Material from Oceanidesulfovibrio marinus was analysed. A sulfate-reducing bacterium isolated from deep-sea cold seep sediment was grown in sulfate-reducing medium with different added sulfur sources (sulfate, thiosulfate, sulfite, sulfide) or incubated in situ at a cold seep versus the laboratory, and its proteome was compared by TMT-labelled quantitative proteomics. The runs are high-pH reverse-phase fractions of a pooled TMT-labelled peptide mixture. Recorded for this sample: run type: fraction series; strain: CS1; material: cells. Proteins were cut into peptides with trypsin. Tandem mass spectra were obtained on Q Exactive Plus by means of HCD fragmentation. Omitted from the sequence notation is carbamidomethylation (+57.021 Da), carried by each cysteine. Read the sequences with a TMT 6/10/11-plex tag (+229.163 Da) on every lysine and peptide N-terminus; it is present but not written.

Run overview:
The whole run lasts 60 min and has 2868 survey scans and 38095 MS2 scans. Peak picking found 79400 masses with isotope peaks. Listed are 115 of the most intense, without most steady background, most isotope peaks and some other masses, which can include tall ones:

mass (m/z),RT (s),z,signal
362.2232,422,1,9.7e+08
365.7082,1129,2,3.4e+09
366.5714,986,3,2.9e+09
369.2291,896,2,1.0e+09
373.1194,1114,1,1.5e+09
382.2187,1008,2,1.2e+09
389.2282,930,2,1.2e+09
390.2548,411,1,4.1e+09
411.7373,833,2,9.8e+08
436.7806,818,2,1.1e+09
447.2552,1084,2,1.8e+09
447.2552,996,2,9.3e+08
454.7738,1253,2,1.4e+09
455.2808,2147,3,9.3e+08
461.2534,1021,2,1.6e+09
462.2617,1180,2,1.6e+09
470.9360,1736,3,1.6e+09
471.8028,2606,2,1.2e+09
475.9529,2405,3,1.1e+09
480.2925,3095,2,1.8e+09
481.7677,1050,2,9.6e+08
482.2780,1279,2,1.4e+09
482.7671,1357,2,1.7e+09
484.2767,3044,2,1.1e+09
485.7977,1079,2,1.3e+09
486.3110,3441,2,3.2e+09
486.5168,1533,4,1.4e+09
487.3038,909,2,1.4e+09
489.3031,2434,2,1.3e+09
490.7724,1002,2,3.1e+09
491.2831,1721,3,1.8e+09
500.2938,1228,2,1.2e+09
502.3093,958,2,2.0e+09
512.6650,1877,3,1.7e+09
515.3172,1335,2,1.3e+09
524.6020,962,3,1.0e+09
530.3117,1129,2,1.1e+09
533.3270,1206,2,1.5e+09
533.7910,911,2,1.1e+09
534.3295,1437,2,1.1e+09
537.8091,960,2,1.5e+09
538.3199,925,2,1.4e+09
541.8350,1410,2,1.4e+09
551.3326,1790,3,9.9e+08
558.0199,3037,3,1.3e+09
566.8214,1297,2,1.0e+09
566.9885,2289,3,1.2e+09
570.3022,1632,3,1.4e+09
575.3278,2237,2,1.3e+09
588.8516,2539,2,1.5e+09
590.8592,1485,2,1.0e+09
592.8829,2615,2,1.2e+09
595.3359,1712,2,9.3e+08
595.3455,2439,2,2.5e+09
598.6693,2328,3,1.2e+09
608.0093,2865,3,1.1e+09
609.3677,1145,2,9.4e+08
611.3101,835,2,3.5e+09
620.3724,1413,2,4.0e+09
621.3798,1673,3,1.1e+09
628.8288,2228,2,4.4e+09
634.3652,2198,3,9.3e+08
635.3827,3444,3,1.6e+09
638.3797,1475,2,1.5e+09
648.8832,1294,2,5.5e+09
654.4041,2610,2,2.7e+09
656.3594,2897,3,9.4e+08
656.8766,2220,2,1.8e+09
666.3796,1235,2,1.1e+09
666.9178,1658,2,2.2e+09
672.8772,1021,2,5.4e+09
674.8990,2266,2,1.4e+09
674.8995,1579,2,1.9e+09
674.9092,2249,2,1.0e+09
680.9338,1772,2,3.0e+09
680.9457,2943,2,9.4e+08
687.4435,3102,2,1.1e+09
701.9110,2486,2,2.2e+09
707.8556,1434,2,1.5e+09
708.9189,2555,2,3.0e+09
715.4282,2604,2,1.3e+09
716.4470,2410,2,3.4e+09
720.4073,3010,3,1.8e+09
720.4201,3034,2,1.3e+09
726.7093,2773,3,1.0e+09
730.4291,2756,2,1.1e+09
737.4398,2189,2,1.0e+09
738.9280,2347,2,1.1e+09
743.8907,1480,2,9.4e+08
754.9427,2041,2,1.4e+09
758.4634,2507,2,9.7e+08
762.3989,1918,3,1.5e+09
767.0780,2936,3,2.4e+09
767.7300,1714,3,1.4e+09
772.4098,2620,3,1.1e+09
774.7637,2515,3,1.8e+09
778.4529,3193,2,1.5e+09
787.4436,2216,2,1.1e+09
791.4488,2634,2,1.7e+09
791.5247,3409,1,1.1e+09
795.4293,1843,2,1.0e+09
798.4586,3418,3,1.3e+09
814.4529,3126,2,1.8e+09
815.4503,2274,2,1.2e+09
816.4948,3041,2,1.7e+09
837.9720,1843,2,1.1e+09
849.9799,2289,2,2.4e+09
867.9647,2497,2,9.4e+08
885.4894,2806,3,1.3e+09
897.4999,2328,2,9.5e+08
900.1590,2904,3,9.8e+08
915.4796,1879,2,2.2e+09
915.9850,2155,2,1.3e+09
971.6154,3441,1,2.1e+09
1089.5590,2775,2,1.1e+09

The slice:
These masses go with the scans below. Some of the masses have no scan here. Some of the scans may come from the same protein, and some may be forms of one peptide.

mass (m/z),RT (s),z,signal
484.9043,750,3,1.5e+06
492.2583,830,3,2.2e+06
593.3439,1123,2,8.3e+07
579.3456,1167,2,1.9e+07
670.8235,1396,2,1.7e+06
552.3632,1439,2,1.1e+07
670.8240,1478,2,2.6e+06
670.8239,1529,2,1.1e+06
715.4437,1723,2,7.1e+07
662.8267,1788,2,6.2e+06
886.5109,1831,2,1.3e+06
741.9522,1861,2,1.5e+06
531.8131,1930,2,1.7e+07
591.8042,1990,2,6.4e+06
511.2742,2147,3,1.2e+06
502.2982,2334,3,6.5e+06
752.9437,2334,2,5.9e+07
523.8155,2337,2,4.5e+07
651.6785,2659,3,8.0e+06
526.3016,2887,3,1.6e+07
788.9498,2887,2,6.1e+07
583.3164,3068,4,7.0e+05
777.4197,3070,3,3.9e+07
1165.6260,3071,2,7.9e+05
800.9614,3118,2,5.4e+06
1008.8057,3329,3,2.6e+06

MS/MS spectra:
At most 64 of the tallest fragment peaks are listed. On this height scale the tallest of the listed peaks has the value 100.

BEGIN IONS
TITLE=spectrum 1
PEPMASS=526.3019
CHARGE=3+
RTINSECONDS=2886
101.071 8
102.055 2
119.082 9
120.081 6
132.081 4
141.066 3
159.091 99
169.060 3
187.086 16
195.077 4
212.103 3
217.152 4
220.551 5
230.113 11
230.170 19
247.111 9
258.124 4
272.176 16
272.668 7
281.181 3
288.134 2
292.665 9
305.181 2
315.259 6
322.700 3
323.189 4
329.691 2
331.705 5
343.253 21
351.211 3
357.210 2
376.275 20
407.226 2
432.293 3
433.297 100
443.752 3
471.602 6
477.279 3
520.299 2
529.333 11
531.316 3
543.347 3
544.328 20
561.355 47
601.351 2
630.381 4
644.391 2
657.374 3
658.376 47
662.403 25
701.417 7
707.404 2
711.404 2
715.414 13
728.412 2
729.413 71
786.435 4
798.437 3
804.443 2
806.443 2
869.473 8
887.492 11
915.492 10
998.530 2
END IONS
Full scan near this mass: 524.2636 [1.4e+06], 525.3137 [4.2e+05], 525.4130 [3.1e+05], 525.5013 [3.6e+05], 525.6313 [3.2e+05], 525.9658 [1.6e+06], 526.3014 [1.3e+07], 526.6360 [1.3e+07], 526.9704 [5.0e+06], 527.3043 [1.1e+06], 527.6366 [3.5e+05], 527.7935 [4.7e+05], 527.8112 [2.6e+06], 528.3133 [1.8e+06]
Match: IWEAWTQGK
Assignment confidence: very strong
Fragment matches:
376.275: y1+
433.297: y2+
217.152: y2++
561.355: y3+
281.181: y3++
662.403: y4+
331.705: y4++
343.253: b1+
529.333: b2+
658.376: b3+
729.413: b4+
915.492: b5+
543.347: y3-H2O+
544.328: y3-NH3+
272.668: y3-NH3++
644.391: y4-H2O+
322.700: y4-H2O++
323.189: y4-NH3++
711.404: b4-H2O+
998.530: b6-H2O+
315.259: a1+
630.381: a3+
701.417: a4+
887.492: a5+
520.299: parent-H2O+++
212.103: int TQ-H2O
230.113: int TQ
258.124: int AW
288.134: int WT
101.071: Imm-Q
102.055: Imm-E
159.091: Imm-W
230.170: tag ion

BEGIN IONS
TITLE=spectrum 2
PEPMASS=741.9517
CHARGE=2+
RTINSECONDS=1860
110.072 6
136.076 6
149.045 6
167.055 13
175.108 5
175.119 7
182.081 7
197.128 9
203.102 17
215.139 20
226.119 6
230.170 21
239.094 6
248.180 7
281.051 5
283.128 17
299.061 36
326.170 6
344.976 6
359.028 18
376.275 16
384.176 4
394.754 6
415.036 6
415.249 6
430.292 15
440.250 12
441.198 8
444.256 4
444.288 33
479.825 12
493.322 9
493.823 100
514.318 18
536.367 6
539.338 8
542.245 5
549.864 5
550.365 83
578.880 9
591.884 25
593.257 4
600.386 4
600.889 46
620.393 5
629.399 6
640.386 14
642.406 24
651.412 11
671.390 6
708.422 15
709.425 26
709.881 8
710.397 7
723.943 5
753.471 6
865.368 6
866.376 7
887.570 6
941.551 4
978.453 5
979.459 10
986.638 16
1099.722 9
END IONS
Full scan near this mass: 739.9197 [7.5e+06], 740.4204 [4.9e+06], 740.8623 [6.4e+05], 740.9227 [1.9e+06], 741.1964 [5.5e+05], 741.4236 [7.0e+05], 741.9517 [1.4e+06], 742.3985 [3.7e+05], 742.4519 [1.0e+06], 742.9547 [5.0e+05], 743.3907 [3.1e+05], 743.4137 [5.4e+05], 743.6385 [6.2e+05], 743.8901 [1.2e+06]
Match: KSNVVITTY
Assignment confidence: strong
Fragment matches:
182.081: y1+
283.128: y2+
384.176: y3+
887.570: b4+
444.288: b4++
986.638: b5+
493.823: b5++
1099.722: b6+
550.365: b6++
600.889: b7++
651.412: b8++
591.884: b7-H2O++
642.406: b8-H2O++
175.108: int TT-CO
197.128: int IT-H2O
203.102: int TT
215.139: int IT
136.076: Imm-Y
230.170: tag ion

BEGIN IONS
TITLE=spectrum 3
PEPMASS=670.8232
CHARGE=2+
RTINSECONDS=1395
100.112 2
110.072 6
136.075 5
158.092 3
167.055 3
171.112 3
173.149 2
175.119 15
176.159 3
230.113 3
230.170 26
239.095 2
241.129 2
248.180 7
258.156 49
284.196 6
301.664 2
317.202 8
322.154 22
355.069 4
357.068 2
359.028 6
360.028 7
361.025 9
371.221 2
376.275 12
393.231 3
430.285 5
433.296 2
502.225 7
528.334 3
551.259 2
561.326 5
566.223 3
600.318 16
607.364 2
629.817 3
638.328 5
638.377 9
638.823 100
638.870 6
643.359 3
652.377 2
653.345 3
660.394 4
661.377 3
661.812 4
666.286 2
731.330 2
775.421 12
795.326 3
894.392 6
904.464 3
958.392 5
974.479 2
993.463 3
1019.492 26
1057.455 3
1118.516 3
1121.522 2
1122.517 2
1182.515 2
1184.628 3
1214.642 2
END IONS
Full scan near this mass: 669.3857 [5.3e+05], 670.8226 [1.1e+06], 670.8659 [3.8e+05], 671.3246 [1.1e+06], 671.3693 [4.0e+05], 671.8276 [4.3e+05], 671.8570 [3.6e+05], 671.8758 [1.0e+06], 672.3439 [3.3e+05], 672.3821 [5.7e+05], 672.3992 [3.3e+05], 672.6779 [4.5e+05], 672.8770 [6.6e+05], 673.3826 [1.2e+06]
Match: SLMVDEDM[Oxidation]R
Assignment confidence: very strong
Fragment matches:
175.119: y1+
322.154: y2+
566.223: y4+
317.202: b1+
430.285: b2+
561.326: b3+
660.394: b4+
775.421: b5+
904.464: b6+
1019.492: b7+
158.092: y1-NH3+
258.156: y2-CH4SO+
502.225: y4-CH4SO+
638.823: parent-CH4SO++
661.812: parent-H2O++
230.170: tag ion

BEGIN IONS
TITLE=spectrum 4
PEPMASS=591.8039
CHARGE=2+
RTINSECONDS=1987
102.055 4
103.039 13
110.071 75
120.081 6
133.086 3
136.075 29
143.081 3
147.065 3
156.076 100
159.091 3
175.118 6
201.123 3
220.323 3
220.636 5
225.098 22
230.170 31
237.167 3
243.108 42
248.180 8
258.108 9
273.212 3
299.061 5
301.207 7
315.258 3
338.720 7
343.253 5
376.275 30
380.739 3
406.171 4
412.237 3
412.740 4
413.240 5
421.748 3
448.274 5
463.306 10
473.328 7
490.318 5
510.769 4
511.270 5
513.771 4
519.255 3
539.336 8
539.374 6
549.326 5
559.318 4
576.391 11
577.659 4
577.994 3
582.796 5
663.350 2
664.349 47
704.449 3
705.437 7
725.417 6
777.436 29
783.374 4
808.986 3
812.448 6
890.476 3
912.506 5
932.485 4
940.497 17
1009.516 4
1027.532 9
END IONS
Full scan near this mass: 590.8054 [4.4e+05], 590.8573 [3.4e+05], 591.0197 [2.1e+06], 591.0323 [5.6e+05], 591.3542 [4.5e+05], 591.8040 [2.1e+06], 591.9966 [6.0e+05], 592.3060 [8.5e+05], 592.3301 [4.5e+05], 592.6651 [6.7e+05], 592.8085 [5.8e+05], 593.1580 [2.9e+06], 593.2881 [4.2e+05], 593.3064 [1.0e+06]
Match: AFTDLYSH
Assignment confidence: very strong
Fragment matches:
156.076: y1+
243.108: y2+
406.171: y3+
519.255: y4+
301.207: b1+
448.274: b2+
549.326: b3+
664.349: b4+
777.436: b5+
940.497: b6+
1027.532: b7+
225.098: y2-H2O+
1009.516: b7-H2O+
273.212: a1+
912.506: a6+
582.796: parent-H2O++
110.071: Imm-H
120.081: Imm-F
136.075: Imm-Y
230.170: tag ion

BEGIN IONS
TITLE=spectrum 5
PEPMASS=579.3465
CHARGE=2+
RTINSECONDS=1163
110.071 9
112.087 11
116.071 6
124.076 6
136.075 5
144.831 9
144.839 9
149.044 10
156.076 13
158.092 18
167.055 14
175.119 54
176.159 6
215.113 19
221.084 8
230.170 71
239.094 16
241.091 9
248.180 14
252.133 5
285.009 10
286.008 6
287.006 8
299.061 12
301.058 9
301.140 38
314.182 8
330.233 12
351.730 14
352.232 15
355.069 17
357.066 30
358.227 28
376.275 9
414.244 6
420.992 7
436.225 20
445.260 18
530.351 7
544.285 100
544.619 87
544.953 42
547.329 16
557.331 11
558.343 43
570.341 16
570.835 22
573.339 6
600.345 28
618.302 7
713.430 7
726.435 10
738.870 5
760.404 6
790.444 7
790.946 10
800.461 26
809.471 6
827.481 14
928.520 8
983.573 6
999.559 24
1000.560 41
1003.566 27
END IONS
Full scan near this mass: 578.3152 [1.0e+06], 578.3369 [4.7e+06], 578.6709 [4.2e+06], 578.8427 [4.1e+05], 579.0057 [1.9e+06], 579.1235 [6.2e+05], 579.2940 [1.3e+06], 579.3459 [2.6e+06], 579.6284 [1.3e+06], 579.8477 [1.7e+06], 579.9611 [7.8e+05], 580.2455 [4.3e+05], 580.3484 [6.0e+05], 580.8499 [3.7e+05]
Match: QSLPATVGR
Assignment confidence: very strong
Fragment matches:
175.119: y1+
600.345: y6+
713.430: y7+
800.461: y8+
358.227: b1+
445.260: b2+
558.343: b3+
726.435: b5+
827.481: b6+
983.573: b8+
158.092: y1-NH3+
215.113: y2-NH3+
314.182: y3-NH3+
414.244: y4-H2O+
809.471: b6-H2O+
330.233: a1+
530.351: a3+
570.341: parent-H2O++
570.835: parent-NH3++
112.087: Imm-R-NH3
230.170: tag ion

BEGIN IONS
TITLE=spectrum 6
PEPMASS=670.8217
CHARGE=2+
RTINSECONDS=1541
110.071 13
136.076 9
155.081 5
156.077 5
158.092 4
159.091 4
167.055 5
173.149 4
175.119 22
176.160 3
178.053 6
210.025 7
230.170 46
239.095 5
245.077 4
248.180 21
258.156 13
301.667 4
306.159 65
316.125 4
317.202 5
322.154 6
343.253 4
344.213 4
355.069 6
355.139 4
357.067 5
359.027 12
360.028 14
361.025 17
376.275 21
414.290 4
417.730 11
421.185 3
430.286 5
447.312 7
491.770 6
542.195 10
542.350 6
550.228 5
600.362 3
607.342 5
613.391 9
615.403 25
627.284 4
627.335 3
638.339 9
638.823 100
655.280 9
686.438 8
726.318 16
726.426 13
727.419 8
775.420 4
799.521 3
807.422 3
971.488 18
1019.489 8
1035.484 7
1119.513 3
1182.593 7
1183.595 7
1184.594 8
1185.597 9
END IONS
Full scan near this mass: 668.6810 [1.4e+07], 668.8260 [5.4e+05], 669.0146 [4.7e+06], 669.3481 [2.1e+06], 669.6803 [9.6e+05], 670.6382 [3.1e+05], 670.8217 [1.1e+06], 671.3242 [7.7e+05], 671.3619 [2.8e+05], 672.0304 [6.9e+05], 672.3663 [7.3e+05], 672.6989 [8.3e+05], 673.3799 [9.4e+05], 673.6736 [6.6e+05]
The same precursor as scan 3, but 2 min later. A modification may sit on another residue here, which would move the fragments between the two sites. Shared peaks include scan 3's b1+, b2+ and y1+.
Match: SLM[Oxidation]VDEDMR
Assignment confidence: very strong
Fragment matches:
175.119: y1+
306.159: y2+
421.185: y3+
550.228: y4+
317.202: b1+
430.286: b2+
1035.484: b7+
158.092: y1-NH3+
727.419: b5-CH4SO+
971.488: b7-CH4SO+
638.823: parent-CH4SO++
230.170: tag ion

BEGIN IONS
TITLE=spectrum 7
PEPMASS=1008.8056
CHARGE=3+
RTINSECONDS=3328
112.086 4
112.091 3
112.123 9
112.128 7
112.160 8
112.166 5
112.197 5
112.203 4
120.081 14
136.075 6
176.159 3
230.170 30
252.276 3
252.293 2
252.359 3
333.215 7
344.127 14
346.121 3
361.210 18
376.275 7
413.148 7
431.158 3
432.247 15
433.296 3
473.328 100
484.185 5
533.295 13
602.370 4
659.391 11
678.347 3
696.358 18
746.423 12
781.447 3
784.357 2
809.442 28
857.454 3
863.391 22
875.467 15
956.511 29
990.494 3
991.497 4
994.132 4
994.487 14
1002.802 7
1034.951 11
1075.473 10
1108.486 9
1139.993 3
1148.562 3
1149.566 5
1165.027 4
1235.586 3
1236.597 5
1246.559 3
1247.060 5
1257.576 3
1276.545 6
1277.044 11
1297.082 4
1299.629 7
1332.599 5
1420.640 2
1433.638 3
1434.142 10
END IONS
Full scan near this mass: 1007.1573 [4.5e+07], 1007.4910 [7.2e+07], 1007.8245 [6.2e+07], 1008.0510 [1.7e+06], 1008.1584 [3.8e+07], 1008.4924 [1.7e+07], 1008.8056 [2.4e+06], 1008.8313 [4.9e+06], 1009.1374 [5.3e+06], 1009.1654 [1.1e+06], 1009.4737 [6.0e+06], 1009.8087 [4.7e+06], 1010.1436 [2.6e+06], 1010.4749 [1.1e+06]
Match: none found

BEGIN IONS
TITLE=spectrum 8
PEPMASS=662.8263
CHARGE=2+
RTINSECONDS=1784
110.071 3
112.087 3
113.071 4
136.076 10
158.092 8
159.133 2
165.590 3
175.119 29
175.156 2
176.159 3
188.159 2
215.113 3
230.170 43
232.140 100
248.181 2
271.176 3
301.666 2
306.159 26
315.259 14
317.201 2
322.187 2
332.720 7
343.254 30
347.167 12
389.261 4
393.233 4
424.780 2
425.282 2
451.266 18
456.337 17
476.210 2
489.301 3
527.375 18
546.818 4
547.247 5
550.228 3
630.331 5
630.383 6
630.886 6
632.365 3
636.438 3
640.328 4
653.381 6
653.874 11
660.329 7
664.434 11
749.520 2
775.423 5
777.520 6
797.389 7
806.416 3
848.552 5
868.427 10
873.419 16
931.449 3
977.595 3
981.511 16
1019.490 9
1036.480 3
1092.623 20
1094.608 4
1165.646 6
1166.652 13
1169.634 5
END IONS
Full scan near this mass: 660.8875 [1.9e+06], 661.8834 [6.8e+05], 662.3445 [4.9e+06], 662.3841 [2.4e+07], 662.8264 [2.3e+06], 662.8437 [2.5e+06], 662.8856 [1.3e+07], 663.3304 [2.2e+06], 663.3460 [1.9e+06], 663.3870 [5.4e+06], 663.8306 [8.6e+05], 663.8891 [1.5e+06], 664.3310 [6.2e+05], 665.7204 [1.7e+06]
Against scan 6, the neutral mass is about 15.99 Da lighter. The peaks in common include scan 6's b1+, y1+, y2+ and y4+. Shifted by that mass: that scan's b7+ to 1019.490.
Match: SLMVDEDMR
Assignment confidence: strong
Fragment matches:
175.119: y1+
306.159: y2+
550.228: y4+
317.201: b1+
775.423: b5+
1019.490: b7+
158.092: y1-NH3+
112.087: Imm-R-NH3
230.170: tag ion
Probable co-eluting peptide: ILAHLAEDGR, charge 2, m/z 662.38; its peaks: y2+ 232.140, y3+ 347.167, b2+ 456.337, y4+ 476.210, b3+ 527.375, y5+ 547.247, y6+ 660.329, b4+ 664.434, b5+ 777.520, y7+ 797.389, b6+ 848.552, y8+ 868.427, b7+ 977.595, y9+ 981.511, b8+ 1092.623

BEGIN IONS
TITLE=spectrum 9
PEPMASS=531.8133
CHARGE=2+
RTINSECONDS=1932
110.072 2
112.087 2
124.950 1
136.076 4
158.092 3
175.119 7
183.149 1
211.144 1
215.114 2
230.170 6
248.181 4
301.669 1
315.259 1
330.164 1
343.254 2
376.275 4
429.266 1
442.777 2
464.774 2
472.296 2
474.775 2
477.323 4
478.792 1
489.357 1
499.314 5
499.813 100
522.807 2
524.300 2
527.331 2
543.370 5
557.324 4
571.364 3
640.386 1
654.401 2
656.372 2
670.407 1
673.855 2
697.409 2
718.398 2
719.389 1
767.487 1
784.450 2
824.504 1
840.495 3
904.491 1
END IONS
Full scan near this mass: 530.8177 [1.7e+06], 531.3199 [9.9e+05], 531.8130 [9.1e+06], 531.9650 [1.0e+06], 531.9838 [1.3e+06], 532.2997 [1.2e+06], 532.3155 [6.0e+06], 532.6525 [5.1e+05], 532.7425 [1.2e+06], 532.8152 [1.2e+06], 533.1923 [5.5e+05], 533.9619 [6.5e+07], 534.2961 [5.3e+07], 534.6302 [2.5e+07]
Match: LEVM[Oxidation]LGR
Assignment confidence: strong
Fragment matches:
175.119: y1+
343.254: b1+
472.296: b2+
571.364: b3+
718.398: b4+
158.092: y1-NH3+
215.114: y2-NH3+
527.331: y5-CH4SO+
656.372: y6-CH4SO+
654.401: b4-CH4SO+
767.487: b5-CH4SO+
824.504: b6-CH4SO+
315.259: a1+
543.370: a3+
499.813: parent-CH4SO++
522.807: parent-H2O++
112.087: Imm-R-NH3
230.170: tag ion

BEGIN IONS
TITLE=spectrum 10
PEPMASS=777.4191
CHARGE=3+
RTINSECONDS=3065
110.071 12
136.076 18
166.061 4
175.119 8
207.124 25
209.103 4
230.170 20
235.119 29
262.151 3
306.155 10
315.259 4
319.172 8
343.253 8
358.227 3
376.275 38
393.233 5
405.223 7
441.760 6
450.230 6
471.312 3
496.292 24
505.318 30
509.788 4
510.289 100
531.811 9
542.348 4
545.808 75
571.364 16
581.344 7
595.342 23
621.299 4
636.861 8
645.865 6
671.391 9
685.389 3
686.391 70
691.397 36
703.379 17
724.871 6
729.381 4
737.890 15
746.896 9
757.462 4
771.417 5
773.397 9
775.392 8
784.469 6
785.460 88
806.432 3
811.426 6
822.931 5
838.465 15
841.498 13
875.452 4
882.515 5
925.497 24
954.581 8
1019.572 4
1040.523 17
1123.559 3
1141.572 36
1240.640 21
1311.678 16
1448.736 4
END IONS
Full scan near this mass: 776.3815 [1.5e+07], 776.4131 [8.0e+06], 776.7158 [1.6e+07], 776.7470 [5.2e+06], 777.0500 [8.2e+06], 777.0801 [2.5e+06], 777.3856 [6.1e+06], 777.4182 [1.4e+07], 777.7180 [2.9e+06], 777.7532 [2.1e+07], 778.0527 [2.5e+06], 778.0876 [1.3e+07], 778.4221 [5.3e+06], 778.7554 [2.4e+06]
Match: ILDDVPHAVTDSFWEK
Assignment confidence: very strong
Fragment matches:
376.275: y1+
505.318: y2+
691.397: y3+
838.465: y4+
925.497: y5+
1040.523: y6+
1141.572: y7+
1240.640: y8+
1311.678: y9+
1448.736: y10+
724.871: y10++
773.397: y11++
822.931: y12++
343.253: b1+
571.364: b3+
686.391: b4+
785.460: b5+
882.515: b6+
1019.572: b7+
510.289: b7++
545.808: b8++
595.342: b9++
645.865: b10++
703.379: b11++
746.896: b12++
1123.559: y7-H2O+
636.861: b10-H2O++
737.890: b12-H2O++
811.426: b13-H2O++
315.259: a1+
757.462: a5+
771.417: parent-H2O+++
207.124: int PH-CO
209.103: int HA
235.119: int PH
306.155: int PHA
405.223: int VPHA
621.299: int PHAVTD
110.071: Imm-H
230.170: tag ion

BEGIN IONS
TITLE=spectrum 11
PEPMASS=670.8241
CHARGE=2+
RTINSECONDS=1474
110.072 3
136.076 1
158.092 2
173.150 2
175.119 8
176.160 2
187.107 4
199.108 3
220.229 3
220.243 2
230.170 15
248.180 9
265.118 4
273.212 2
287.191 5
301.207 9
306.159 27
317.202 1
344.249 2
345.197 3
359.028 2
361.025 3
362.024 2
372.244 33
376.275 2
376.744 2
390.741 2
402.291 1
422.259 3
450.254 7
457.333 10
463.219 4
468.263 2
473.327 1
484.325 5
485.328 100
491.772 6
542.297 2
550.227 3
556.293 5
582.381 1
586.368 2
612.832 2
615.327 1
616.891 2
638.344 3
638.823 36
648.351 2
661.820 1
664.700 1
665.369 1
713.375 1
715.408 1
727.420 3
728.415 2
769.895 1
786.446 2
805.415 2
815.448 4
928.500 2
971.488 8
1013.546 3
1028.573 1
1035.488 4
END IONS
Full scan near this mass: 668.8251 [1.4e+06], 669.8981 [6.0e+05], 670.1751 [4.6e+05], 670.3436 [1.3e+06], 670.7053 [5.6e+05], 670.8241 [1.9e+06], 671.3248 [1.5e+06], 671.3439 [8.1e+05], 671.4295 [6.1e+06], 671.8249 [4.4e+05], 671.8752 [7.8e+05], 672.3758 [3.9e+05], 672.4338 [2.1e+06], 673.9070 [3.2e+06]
Same precursor as scan 6. Recurring here: scan 6's b1+, b7+, y1+, y2+ and y4+.
Match: SLM[Oxidation]VDEDMR
Assignment confidence: strong
Fragment matches:
175.119: y1+
306.159: y2+
550.227: y4+
317.202: b1+
1035.488: b7+
158.092: y1-NH3+
727.420: b5-CH4SO+
971.488: b7-CH4SO+
402.291: a2+
638.823: parent-CH4SO++
661.820: parent-H2O++
230.170: tag ion

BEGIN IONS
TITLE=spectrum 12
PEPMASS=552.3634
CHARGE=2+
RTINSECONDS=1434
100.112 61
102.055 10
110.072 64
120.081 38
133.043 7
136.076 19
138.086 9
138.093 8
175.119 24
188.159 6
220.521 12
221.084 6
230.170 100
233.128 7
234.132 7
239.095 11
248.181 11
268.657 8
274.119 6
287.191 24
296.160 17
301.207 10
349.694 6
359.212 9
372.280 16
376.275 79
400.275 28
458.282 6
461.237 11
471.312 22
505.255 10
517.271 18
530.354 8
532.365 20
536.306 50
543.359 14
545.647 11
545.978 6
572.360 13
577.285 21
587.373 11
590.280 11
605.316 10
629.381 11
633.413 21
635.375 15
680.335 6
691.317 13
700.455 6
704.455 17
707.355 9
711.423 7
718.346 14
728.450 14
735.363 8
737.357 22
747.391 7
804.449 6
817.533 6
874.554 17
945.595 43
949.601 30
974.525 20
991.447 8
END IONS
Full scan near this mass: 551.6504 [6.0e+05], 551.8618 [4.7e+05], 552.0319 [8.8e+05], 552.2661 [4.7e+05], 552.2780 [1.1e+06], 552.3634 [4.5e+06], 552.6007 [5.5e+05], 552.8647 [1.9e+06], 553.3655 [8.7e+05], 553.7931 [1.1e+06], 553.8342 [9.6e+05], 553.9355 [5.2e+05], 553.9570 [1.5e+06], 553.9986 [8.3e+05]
Match: GLATGVK
Assignment confidence: very strong
Fragment matches:
376.275: y1+
532.365: y3+
633.413: y4+
704.455: y5+
817.533: y6+
287.191: b1+
400.275: b2+
471.312: b3+
572.360: b4+
629.381: b5+
728.450: b6+
372.280: a2+
700.455: a6+
543.359: parent-H2O++
230.170: tag ion

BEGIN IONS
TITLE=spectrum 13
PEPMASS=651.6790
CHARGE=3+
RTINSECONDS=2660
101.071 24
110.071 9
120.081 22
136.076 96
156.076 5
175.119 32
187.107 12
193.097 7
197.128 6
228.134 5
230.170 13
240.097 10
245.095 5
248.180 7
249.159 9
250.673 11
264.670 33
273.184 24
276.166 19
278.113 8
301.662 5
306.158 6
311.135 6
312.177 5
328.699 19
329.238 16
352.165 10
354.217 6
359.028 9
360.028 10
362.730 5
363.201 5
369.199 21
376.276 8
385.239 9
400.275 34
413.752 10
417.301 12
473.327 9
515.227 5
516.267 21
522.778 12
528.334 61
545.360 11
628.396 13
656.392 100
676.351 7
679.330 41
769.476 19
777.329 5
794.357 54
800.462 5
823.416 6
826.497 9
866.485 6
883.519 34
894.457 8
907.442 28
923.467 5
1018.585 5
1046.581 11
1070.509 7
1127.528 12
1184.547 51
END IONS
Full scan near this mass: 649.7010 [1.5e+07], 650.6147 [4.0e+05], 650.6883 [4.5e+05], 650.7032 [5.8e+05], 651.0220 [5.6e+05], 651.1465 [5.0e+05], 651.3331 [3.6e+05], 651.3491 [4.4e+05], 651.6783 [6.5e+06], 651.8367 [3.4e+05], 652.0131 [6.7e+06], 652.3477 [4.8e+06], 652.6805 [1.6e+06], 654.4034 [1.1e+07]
Match: VAQQIGGYIDYFGHR
Assignment confidence: very strong
Fragment matches:
175.119: y1+
312.177: y2+
369.199: y3+
516.267: y4+
679.330: y5+
794.357: y6+
907.442: y7+
1070.509: y8+
1127.528: y9+
1184.547: y10+
329.238: b1+
400.275: b2+
528.334: b3+
656.392: b4+
769.476: b5+
826.497: b6+
883.519: b7+
1046.581: b8+
777.329: y6-NH3+
866.485: b7-NH3+
628.396: a4+
1018.585: a8+
228.134: int IGG
278.113: int GGY
101.071: Imm-Q
110.071: Imm-H
120.081: Imm-F
136.076: Imm-Y
230.170: tag ion

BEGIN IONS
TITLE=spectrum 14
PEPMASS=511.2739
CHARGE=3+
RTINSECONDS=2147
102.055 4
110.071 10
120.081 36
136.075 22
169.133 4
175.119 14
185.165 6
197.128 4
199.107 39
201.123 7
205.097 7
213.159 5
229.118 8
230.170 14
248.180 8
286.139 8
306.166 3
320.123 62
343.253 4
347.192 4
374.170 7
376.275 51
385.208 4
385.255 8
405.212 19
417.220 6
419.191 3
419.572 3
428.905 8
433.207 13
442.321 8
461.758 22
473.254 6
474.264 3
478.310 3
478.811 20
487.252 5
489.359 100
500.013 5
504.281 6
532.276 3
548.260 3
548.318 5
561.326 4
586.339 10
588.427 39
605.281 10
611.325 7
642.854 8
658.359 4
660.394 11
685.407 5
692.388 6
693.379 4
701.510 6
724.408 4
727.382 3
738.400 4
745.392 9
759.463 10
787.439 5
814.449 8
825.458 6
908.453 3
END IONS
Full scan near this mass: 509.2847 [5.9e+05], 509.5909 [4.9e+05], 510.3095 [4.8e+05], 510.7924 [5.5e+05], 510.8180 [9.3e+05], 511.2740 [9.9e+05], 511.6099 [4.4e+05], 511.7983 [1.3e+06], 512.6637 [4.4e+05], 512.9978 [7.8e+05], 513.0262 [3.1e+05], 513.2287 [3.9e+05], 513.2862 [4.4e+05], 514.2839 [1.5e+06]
Match: DQLVELGMGANR
Assignment confidence: strong
Fragment matches:
175.119: y1+
417.220: y4+
548.260: y5+
605.281: y6+
473.254: b2+
586.339: b3+
685.407: b4+
814.449: b5+
102.055: Imm-E
230.170: tag ion

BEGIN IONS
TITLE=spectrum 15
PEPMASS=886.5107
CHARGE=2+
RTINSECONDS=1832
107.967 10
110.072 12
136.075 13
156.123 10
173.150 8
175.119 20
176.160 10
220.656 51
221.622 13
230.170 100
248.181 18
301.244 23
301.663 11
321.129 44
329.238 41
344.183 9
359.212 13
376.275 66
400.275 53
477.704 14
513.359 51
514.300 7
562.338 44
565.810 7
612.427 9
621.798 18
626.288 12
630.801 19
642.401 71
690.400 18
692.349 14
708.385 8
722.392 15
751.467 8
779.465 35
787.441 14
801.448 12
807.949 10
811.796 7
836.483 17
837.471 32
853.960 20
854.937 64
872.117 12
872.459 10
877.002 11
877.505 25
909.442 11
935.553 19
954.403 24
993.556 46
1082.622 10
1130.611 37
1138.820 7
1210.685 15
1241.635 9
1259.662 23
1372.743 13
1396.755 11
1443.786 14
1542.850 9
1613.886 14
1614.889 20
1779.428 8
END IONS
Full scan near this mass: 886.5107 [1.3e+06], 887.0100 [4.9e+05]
Match: VAIEHGVFQGEK
Assignment confidence: very strong
Fragment matches:
376.275: y1+
562.338: y3+
690.400: y4+
837.471: y5+
993.556: y7+
1130.611: y8+
565.810: y8++
1259.662: y9+
1372.743: y10+
1443.786: y11+
722.392: y11++
329.238: b1+
400.275: b2+
513.359: b3+
642.401: b4+
779.465: b5+
836.483: b6+
935.553: b7+
1082.622: b8+
1210.685: b9+
1396.755: b11+
1241.635: y9-H2O+
301.244: a1+
751.467: a5+
877.505: parent-H2O++
110.072: Imm-H
230.170: tag ion

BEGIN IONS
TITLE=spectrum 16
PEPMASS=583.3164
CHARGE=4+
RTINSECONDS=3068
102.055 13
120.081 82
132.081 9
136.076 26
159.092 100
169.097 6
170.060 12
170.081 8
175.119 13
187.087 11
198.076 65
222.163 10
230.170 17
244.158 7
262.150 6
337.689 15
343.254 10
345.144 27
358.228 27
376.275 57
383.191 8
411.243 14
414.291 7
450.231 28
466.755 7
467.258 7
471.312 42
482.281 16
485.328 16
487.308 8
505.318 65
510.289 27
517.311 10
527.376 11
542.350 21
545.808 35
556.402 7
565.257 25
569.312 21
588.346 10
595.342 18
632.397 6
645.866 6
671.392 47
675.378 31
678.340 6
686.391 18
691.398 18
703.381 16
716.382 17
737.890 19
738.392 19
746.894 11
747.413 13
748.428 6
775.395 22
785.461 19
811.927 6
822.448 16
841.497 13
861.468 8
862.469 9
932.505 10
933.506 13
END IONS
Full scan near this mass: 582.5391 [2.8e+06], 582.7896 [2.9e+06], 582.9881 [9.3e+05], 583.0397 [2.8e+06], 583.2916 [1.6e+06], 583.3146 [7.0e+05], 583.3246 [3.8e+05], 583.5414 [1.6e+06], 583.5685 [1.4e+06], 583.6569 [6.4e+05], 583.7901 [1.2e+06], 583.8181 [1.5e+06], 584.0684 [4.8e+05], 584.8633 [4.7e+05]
The same neutral mass as scan 10, in a different charge state and at about the same time. Shared peaks include scan 10's b8++, b9++, b10++, b11++, b12++, y1+, y2+ and y3+.
Match: ILDDVPHAVTDSFWEK
Assignment confidence: very strong
Fragment matches:
376.275: y1+
505.318: y2+
691.398: y3+
343.254: b1+
686.391: b4+
785.461: b5+
510.289: b7++
545.808: b8++
595.342: b9++
645.866: b10++
703.381: b11++
746.894: b12++
487.308: y2-H2O+
244.158: y2-H2O++
337.689: y3-NH3++
737.890: b12-H2O++
102.055: Imm-E
120.081: Imm-F
159.092: Imm-W
230.170: tag ion
738.392: b12-H2O++ isotope

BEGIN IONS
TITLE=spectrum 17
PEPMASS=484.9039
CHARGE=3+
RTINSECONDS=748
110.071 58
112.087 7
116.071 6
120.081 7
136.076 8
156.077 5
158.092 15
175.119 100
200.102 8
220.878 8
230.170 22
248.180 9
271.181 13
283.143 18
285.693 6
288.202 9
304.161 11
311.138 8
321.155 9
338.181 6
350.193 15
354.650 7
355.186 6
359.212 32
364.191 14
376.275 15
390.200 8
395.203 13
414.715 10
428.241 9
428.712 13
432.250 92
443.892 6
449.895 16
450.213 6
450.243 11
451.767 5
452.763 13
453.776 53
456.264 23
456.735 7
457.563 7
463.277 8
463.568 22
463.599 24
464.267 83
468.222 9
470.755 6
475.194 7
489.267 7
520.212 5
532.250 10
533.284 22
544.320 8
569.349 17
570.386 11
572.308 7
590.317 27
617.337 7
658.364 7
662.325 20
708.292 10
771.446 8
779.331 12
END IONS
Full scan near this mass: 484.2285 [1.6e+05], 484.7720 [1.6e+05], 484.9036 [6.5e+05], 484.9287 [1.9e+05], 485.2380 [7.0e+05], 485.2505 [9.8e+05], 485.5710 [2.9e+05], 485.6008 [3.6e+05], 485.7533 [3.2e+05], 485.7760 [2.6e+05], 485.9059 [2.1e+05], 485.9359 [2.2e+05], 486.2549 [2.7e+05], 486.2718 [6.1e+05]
Match: CVTHEM[Oxidation]GFAR
Assignment confidence: very strong
Fragment matches:
175.119: y1+
450.243: y4+
532.250: y9++
390.200: b1+
489.267: b2+
590.317: b3+
364.191: b4++
428.712: b5++
158.092: y1-NH3+
533.284: y5-CH4SO+
662.325: y6-CH4SO+
572.308: b3-H2O+
355.186: b4-H2O++
463.568: parent-CH4SO+++
338.181: int VTH
110.071: Imm-H
112.087: Imm-R-NH3
120.081: Imm-F
230.170: tag ion

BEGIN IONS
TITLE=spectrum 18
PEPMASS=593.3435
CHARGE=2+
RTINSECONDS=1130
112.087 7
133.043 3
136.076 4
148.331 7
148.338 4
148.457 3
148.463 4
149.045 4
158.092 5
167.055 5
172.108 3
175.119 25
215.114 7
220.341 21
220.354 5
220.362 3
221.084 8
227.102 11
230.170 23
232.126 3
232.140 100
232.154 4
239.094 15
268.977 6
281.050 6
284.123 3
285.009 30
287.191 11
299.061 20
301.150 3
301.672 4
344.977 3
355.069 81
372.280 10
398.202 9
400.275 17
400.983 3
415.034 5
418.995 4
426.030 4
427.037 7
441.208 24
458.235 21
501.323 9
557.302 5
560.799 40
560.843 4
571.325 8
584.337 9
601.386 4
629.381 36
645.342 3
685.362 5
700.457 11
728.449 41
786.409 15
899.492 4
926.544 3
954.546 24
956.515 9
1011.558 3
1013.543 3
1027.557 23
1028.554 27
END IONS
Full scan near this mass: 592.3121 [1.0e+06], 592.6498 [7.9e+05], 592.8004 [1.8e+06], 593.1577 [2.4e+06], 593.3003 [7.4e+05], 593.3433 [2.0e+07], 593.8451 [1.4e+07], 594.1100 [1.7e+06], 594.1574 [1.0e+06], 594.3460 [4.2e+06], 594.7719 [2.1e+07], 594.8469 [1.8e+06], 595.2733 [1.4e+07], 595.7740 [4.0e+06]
Match: GITQVPEGR
Assignment confidence: very strong
Fragment matches:
175.119: y1+
232.140: y2+
458.235: y4+
557.302: y5+
685.362: y6+
786.409: y7+
899.492: y8+
287.191: b1+
400.275: b2+
501.323: b3+
629.381: b4+
728.449: b5+
954.546: b7+
1011.558: b8+
158.092: y1-NH3+
215.114: y2-NH3+
441.208: y4-NH3+
372.280: a2+
601.386: a4+
700.457: a5+
926.544: a7+
584.337: parent-H2O++
227.102: int PE
284.123: int PEG
112.087: Imm-R-NH3
230.170: tag ion

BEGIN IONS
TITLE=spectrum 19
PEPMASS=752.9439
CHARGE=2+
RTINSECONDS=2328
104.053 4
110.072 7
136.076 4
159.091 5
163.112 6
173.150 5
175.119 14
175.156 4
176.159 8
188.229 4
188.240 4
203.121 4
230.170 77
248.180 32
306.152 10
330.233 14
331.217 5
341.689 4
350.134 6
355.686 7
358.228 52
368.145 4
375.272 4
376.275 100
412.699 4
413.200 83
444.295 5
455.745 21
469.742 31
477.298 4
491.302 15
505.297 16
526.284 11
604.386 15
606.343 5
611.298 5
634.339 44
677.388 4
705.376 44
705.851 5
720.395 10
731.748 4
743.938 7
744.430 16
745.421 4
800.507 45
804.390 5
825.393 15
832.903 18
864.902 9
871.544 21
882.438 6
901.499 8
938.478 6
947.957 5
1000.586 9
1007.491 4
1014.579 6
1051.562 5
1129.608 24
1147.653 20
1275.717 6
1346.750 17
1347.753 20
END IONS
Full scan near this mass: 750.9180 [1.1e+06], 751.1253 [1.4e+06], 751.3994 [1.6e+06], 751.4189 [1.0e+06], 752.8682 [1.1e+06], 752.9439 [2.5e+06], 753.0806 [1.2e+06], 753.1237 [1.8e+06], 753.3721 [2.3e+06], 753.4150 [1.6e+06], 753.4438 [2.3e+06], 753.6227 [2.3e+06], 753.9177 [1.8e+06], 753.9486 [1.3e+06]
Match: QFEAPVLDK
Assignment confidence: very strong
Fragment matches:
376.275: y1+
491.302: y2+
604.386: y3+
800.507: y5+
871.544: y6+
1000.586: y7+
1147.653: y8+
358.228: b1+
505.297: b2+
634.339: b3+
705.376: b4+
901.499: b6+
1014.579: b7+
1129.608: b8+
330.233: a1+
477.298: a2+
606.343: a3+
743.938: parent-H2O++
744.430: parent-NH3++
230.170: tag ion

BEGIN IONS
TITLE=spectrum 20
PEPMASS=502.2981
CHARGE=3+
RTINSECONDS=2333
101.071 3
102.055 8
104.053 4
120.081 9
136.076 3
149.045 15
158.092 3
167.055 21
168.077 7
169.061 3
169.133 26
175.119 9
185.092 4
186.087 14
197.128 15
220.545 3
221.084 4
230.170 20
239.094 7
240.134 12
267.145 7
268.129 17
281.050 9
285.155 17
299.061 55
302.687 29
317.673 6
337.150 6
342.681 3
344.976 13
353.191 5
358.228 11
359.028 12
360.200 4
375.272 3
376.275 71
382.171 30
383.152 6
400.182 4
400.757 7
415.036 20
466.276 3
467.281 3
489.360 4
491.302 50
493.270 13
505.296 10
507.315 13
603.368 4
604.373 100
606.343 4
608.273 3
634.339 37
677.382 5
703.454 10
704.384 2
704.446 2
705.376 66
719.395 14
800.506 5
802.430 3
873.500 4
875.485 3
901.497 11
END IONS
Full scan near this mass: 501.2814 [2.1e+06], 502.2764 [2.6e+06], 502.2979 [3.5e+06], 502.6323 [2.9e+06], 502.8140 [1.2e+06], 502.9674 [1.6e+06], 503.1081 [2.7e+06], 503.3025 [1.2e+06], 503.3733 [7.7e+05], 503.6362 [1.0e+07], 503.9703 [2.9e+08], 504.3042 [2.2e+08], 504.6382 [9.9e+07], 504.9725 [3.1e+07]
The same neutral mass as scan 19, in a different charge state and at about the same time. Shared peaks include that scan's b1+, b2+, b3+, b4+, b6+, y1+, y2+ and y5+.
Match: QFEAPVLDK
Assignment confidence: very strong
Fragment matches:
376.275: y1+
491.302: y2+
703.454: y4+
800.506: y5+
400.757: y5++
358.228: b1+
505.296: b2+
634.339: b3+
705.376: b4+
802.430: b5+
901.497: b6+
606.343: a3+
677.382: a4+
873.500: a6+
101.071: Imm-Q
102.055: Imm-E
120.081: Imm-F
230.170: tag ion

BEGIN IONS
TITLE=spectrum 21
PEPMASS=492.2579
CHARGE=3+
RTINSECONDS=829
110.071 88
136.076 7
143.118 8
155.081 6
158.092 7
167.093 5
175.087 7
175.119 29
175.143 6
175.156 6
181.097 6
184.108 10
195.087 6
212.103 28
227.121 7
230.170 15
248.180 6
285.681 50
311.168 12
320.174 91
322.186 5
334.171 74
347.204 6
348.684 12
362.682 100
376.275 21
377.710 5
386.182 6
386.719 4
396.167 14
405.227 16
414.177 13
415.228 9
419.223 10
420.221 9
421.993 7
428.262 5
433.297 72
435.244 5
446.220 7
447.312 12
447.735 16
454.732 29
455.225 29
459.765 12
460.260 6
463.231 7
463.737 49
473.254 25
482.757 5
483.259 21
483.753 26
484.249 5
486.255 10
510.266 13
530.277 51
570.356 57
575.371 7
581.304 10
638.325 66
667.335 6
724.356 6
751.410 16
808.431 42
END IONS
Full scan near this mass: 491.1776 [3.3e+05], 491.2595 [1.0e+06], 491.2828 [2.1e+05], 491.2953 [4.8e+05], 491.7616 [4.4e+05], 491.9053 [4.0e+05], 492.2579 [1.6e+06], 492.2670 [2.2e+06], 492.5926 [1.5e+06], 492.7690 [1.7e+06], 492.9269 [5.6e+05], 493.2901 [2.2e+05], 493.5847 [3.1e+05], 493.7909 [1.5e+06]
Match: QN[Deamidated]GHGLGAYTAR
Assignment confidence: strong
Fragment matches:
175.119: y1+
347.204: y3+
510.266: y4+
581.304: y5+
638.325: y6+
751.410: y7+
808.431: y8+
473.254: b2+
530.277: b3+
667.335: b4+
334.171: b4++
724.356: b5+
362.682: b5++
419.223: b6++
447.735: b7++
158.092: y1-NH3+
486.255: parent-H2O+++
167.093: int GH-CO
195.087: int GH
110.071: Imm-H
136.076: Imm-Y
230.170: tag ion

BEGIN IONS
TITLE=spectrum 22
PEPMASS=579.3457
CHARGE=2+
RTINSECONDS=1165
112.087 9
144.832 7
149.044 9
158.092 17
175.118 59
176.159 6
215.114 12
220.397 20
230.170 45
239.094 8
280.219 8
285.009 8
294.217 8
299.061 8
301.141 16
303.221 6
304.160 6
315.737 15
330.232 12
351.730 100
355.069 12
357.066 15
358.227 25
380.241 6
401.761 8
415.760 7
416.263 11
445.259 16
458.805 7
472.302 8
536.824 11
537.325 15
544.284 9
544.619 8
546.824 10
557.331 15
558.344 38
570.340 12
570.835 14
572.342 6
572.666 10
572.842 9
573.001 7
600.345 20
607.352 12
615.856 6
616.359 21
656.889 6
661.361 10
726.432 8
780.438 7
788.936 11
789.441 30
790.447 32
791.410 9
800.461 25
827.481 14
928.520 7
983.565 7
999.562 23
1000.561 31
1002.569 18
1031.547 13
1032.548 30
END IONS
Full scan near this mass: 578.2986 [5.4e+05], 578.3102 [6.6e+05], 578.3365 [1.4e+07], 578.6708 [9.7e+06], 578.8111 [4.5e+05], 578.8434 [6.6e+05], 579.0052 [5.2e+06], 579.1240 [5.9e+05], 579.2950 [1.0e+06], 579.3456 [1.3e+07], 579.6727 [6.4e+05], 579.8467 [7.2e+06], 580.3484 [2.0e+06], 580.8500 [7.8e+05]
The same precursor as scan 5 and at about the same time. The peaks in common include that scan's b2+, b3+, b5+, b6+, b8+, y1+, y6+ and y8+.
Match: QSLPATVGR
Assignment confidence: very strong
Fragment matches:
175.118: y1+
600.345: y6+
800.461: y8+
358.227: b1+
445.259: b2+
558.344: b3+
726.432: b5+
827.481: b6+
983.565: b8+
158.092: y1-NH3+
215.114: y2-NH3+
330.232: a1+
570.340: parent-H2O++
570.835: parent-NH3++
112.087: Imm-R-NH3
230.170: tag ion

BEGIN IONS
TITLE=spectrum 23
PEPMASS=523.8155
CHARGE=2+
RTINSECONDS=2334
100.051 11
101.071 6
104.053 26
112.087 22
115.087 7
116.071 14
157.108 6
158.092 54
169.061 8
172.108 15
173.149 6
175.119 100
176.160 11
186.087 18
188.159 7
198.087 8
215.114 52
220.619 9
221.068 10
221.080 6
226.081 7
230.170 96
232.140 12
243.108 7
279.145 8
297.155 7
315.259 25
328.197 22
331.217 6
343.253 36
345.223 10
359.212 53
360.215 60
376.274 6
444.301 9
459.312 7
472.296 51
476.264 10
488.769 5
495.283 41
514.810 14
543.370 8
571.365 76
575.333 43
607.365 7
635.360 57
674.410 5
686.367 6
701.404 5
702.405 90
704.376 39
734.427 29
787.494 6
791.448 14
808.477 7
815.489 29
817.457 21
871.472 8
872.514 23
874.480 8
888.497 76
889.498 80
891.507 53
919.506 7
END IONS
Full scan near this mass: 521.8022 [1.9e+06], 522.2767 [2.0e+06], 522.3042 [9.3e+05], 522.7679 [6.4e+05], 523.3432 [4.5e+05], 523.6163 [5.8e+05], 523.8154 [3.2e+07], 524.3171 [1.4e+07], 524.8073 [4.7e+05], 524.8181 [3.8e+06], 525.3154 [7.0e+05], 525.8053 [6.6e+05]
Against scan 9, the neutral mass is about 16.00 Da lighter. The peaks in common include scan 9's b1+, b2+, b3+ and y1+. Moved by the same mass: that scan's b4+ to 702.405.
Match: LEVMLGR
Assignment confidence: very strong
Fragment matches:
175.119: y1+
232.140: y2+
345.223: y3+
476.264: y4+
575.333: y5+
704.376: y6+
343.253: b1+
472.296: b2+
571.365: b3+
702.405: b4+
815.489: b5+
872.514: b6+
157.108: y1-H2O+
158.092: y1-NH3+
215.114: y2-NH3+
328.197: y3-NH3+
686.367: y6-H2O+
315.259: a1+
444.301: a2+
543.370: a3+
674.410: a4+
787.494: a5+
514.810: parent-H2O++
104.053: Imm-M
112.087: Imm-R-NH3
230.170: tag ion

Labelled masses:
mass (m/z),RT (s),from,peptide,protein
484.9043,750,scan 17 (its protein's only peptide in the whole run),CVTHEM[Oxidation]GFAR,Amino acid ABC transporter ATP-binding protein (A0A6P1ZG54) (rests on one peptide)
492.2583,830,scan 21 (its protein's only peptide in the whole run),QN[Deamidated]GHGLGAYTAR,PAS domain-containing sensor histidine kinase (A0ABX6NH37) (rests on one peptide)
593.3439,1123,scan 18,GITQVPEGR,ABC transporter ATP-binding protein (A0A6P1ZEP0)
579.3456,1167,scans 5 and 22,QSLPATVGR,Glycosyltransferase family 4 protein (A0ABX6NN27)
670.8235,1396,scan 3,SLMVDEDM[Oxidation]R,N-acetyltransferase (A0A6P1ZIR3)
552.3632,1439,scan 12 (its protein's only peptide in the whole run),GLATGVK,ABC transporter ATP-binding protein (A0A6P1ZA87) (rests on one peptide)
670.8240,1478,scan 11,SLM[Oxidation]VDEDMR,N-acetyltransferase (A0A6P1ZIR3)
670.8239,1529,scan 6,SLM[Oxidation]VDEDMR,N-acetyltransferase (A0A6P1ZIR3)
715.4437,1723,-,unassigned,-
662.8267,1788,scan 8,SLMVDEDMR,N-acetyltransferase (A0A6P1ZIR3)
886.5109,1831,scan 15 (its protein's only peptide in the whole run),VAIEHGVFQGEK,PAS domain-containing sensor histidine kinase (A0ABX6NH37) (rests on one peptide)
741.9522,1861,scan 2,KSNVVITTY,ATP-dependent helicase (A0A6P1ZEV6)
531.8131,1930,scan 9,LEVM[Oxidation]LGR,ATP-dependent helicase (A0A6P1ZEV6)
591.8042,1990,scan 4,AFTDLYSH,N-acetyltransferase (A0A6P1ZIR3)
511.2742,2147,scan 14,DQLVELGMGANR,Glycosyltransferase family 4 protein (A0ABX6NN27)
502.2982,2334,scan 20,QFEAPVLDK,ATP-dependent helicase (A0A6P1ZEV6)
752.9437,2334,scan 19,QFEAPVLDK,ATP-dependent helicase (A0A6P1ZEV6)
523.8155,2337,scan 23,LEVMLGR,ATP-dependent helicase (A0A6P1ZEV6)
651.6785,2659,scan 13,VAQQIGGYIDYFGHR,ATP-dependent helicase (A0A6P1ZEV6)
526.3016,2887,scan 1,IWEAWTQGK,ATP-dependent helicase (A0A6P1ZEV6)
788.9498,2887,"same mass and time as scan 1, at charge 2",IWEAWTQGK,ATP-dependent helicase (A0A6P1ZEV6)
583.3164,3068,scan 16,ILDDVPHAVTDSFWEK,ATP-dependent helicase (A0A6P1ZEV6)
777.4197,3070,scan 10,ILDDVPHAVTDSFWEK,ATP-dependent helicase (A0A6P1ZEV6)
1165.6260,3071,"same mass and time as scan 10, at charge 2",ILDDVPHAVTDSFWEK,ATP-dependent helicase (A0A6P1ZEV6)
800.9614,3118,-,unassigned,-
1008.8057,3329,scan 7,unassigned,-

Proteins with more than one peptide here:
- Scans 1, 2, 9, 10, 13, 16, 19, 20 and 23: 6 peptides of ATP-dependent helicase (DQK91_13335, A0A6P1ZEV6). These scans cover residues 195-209, 261-267, 509-517, 559-583 and 700-708 of its 1069 residues.
- Scans 3, 4, 6, 8 and 11: 2 peptides of N-acetyltransferase (DQK91_07260, A0A6P1ZIR3). These scans cover residues 38-45 and 79-87 of its 160 residues.
- Scans 5, 14 and 22: 2 peptides of Glycosyltransferase family 4 protein (E8L03_20220, A0ABX6NN27). These scans cover residues 168-176 and 204-215 of its 412 residues.
- Scans 15 and 21: 2 peptides of PAS domain-containing sensor histidine kinase (E8L03_10635, A0ABX6NH37). These scans cover residues 101-112 and 311-322 of its 355 residues.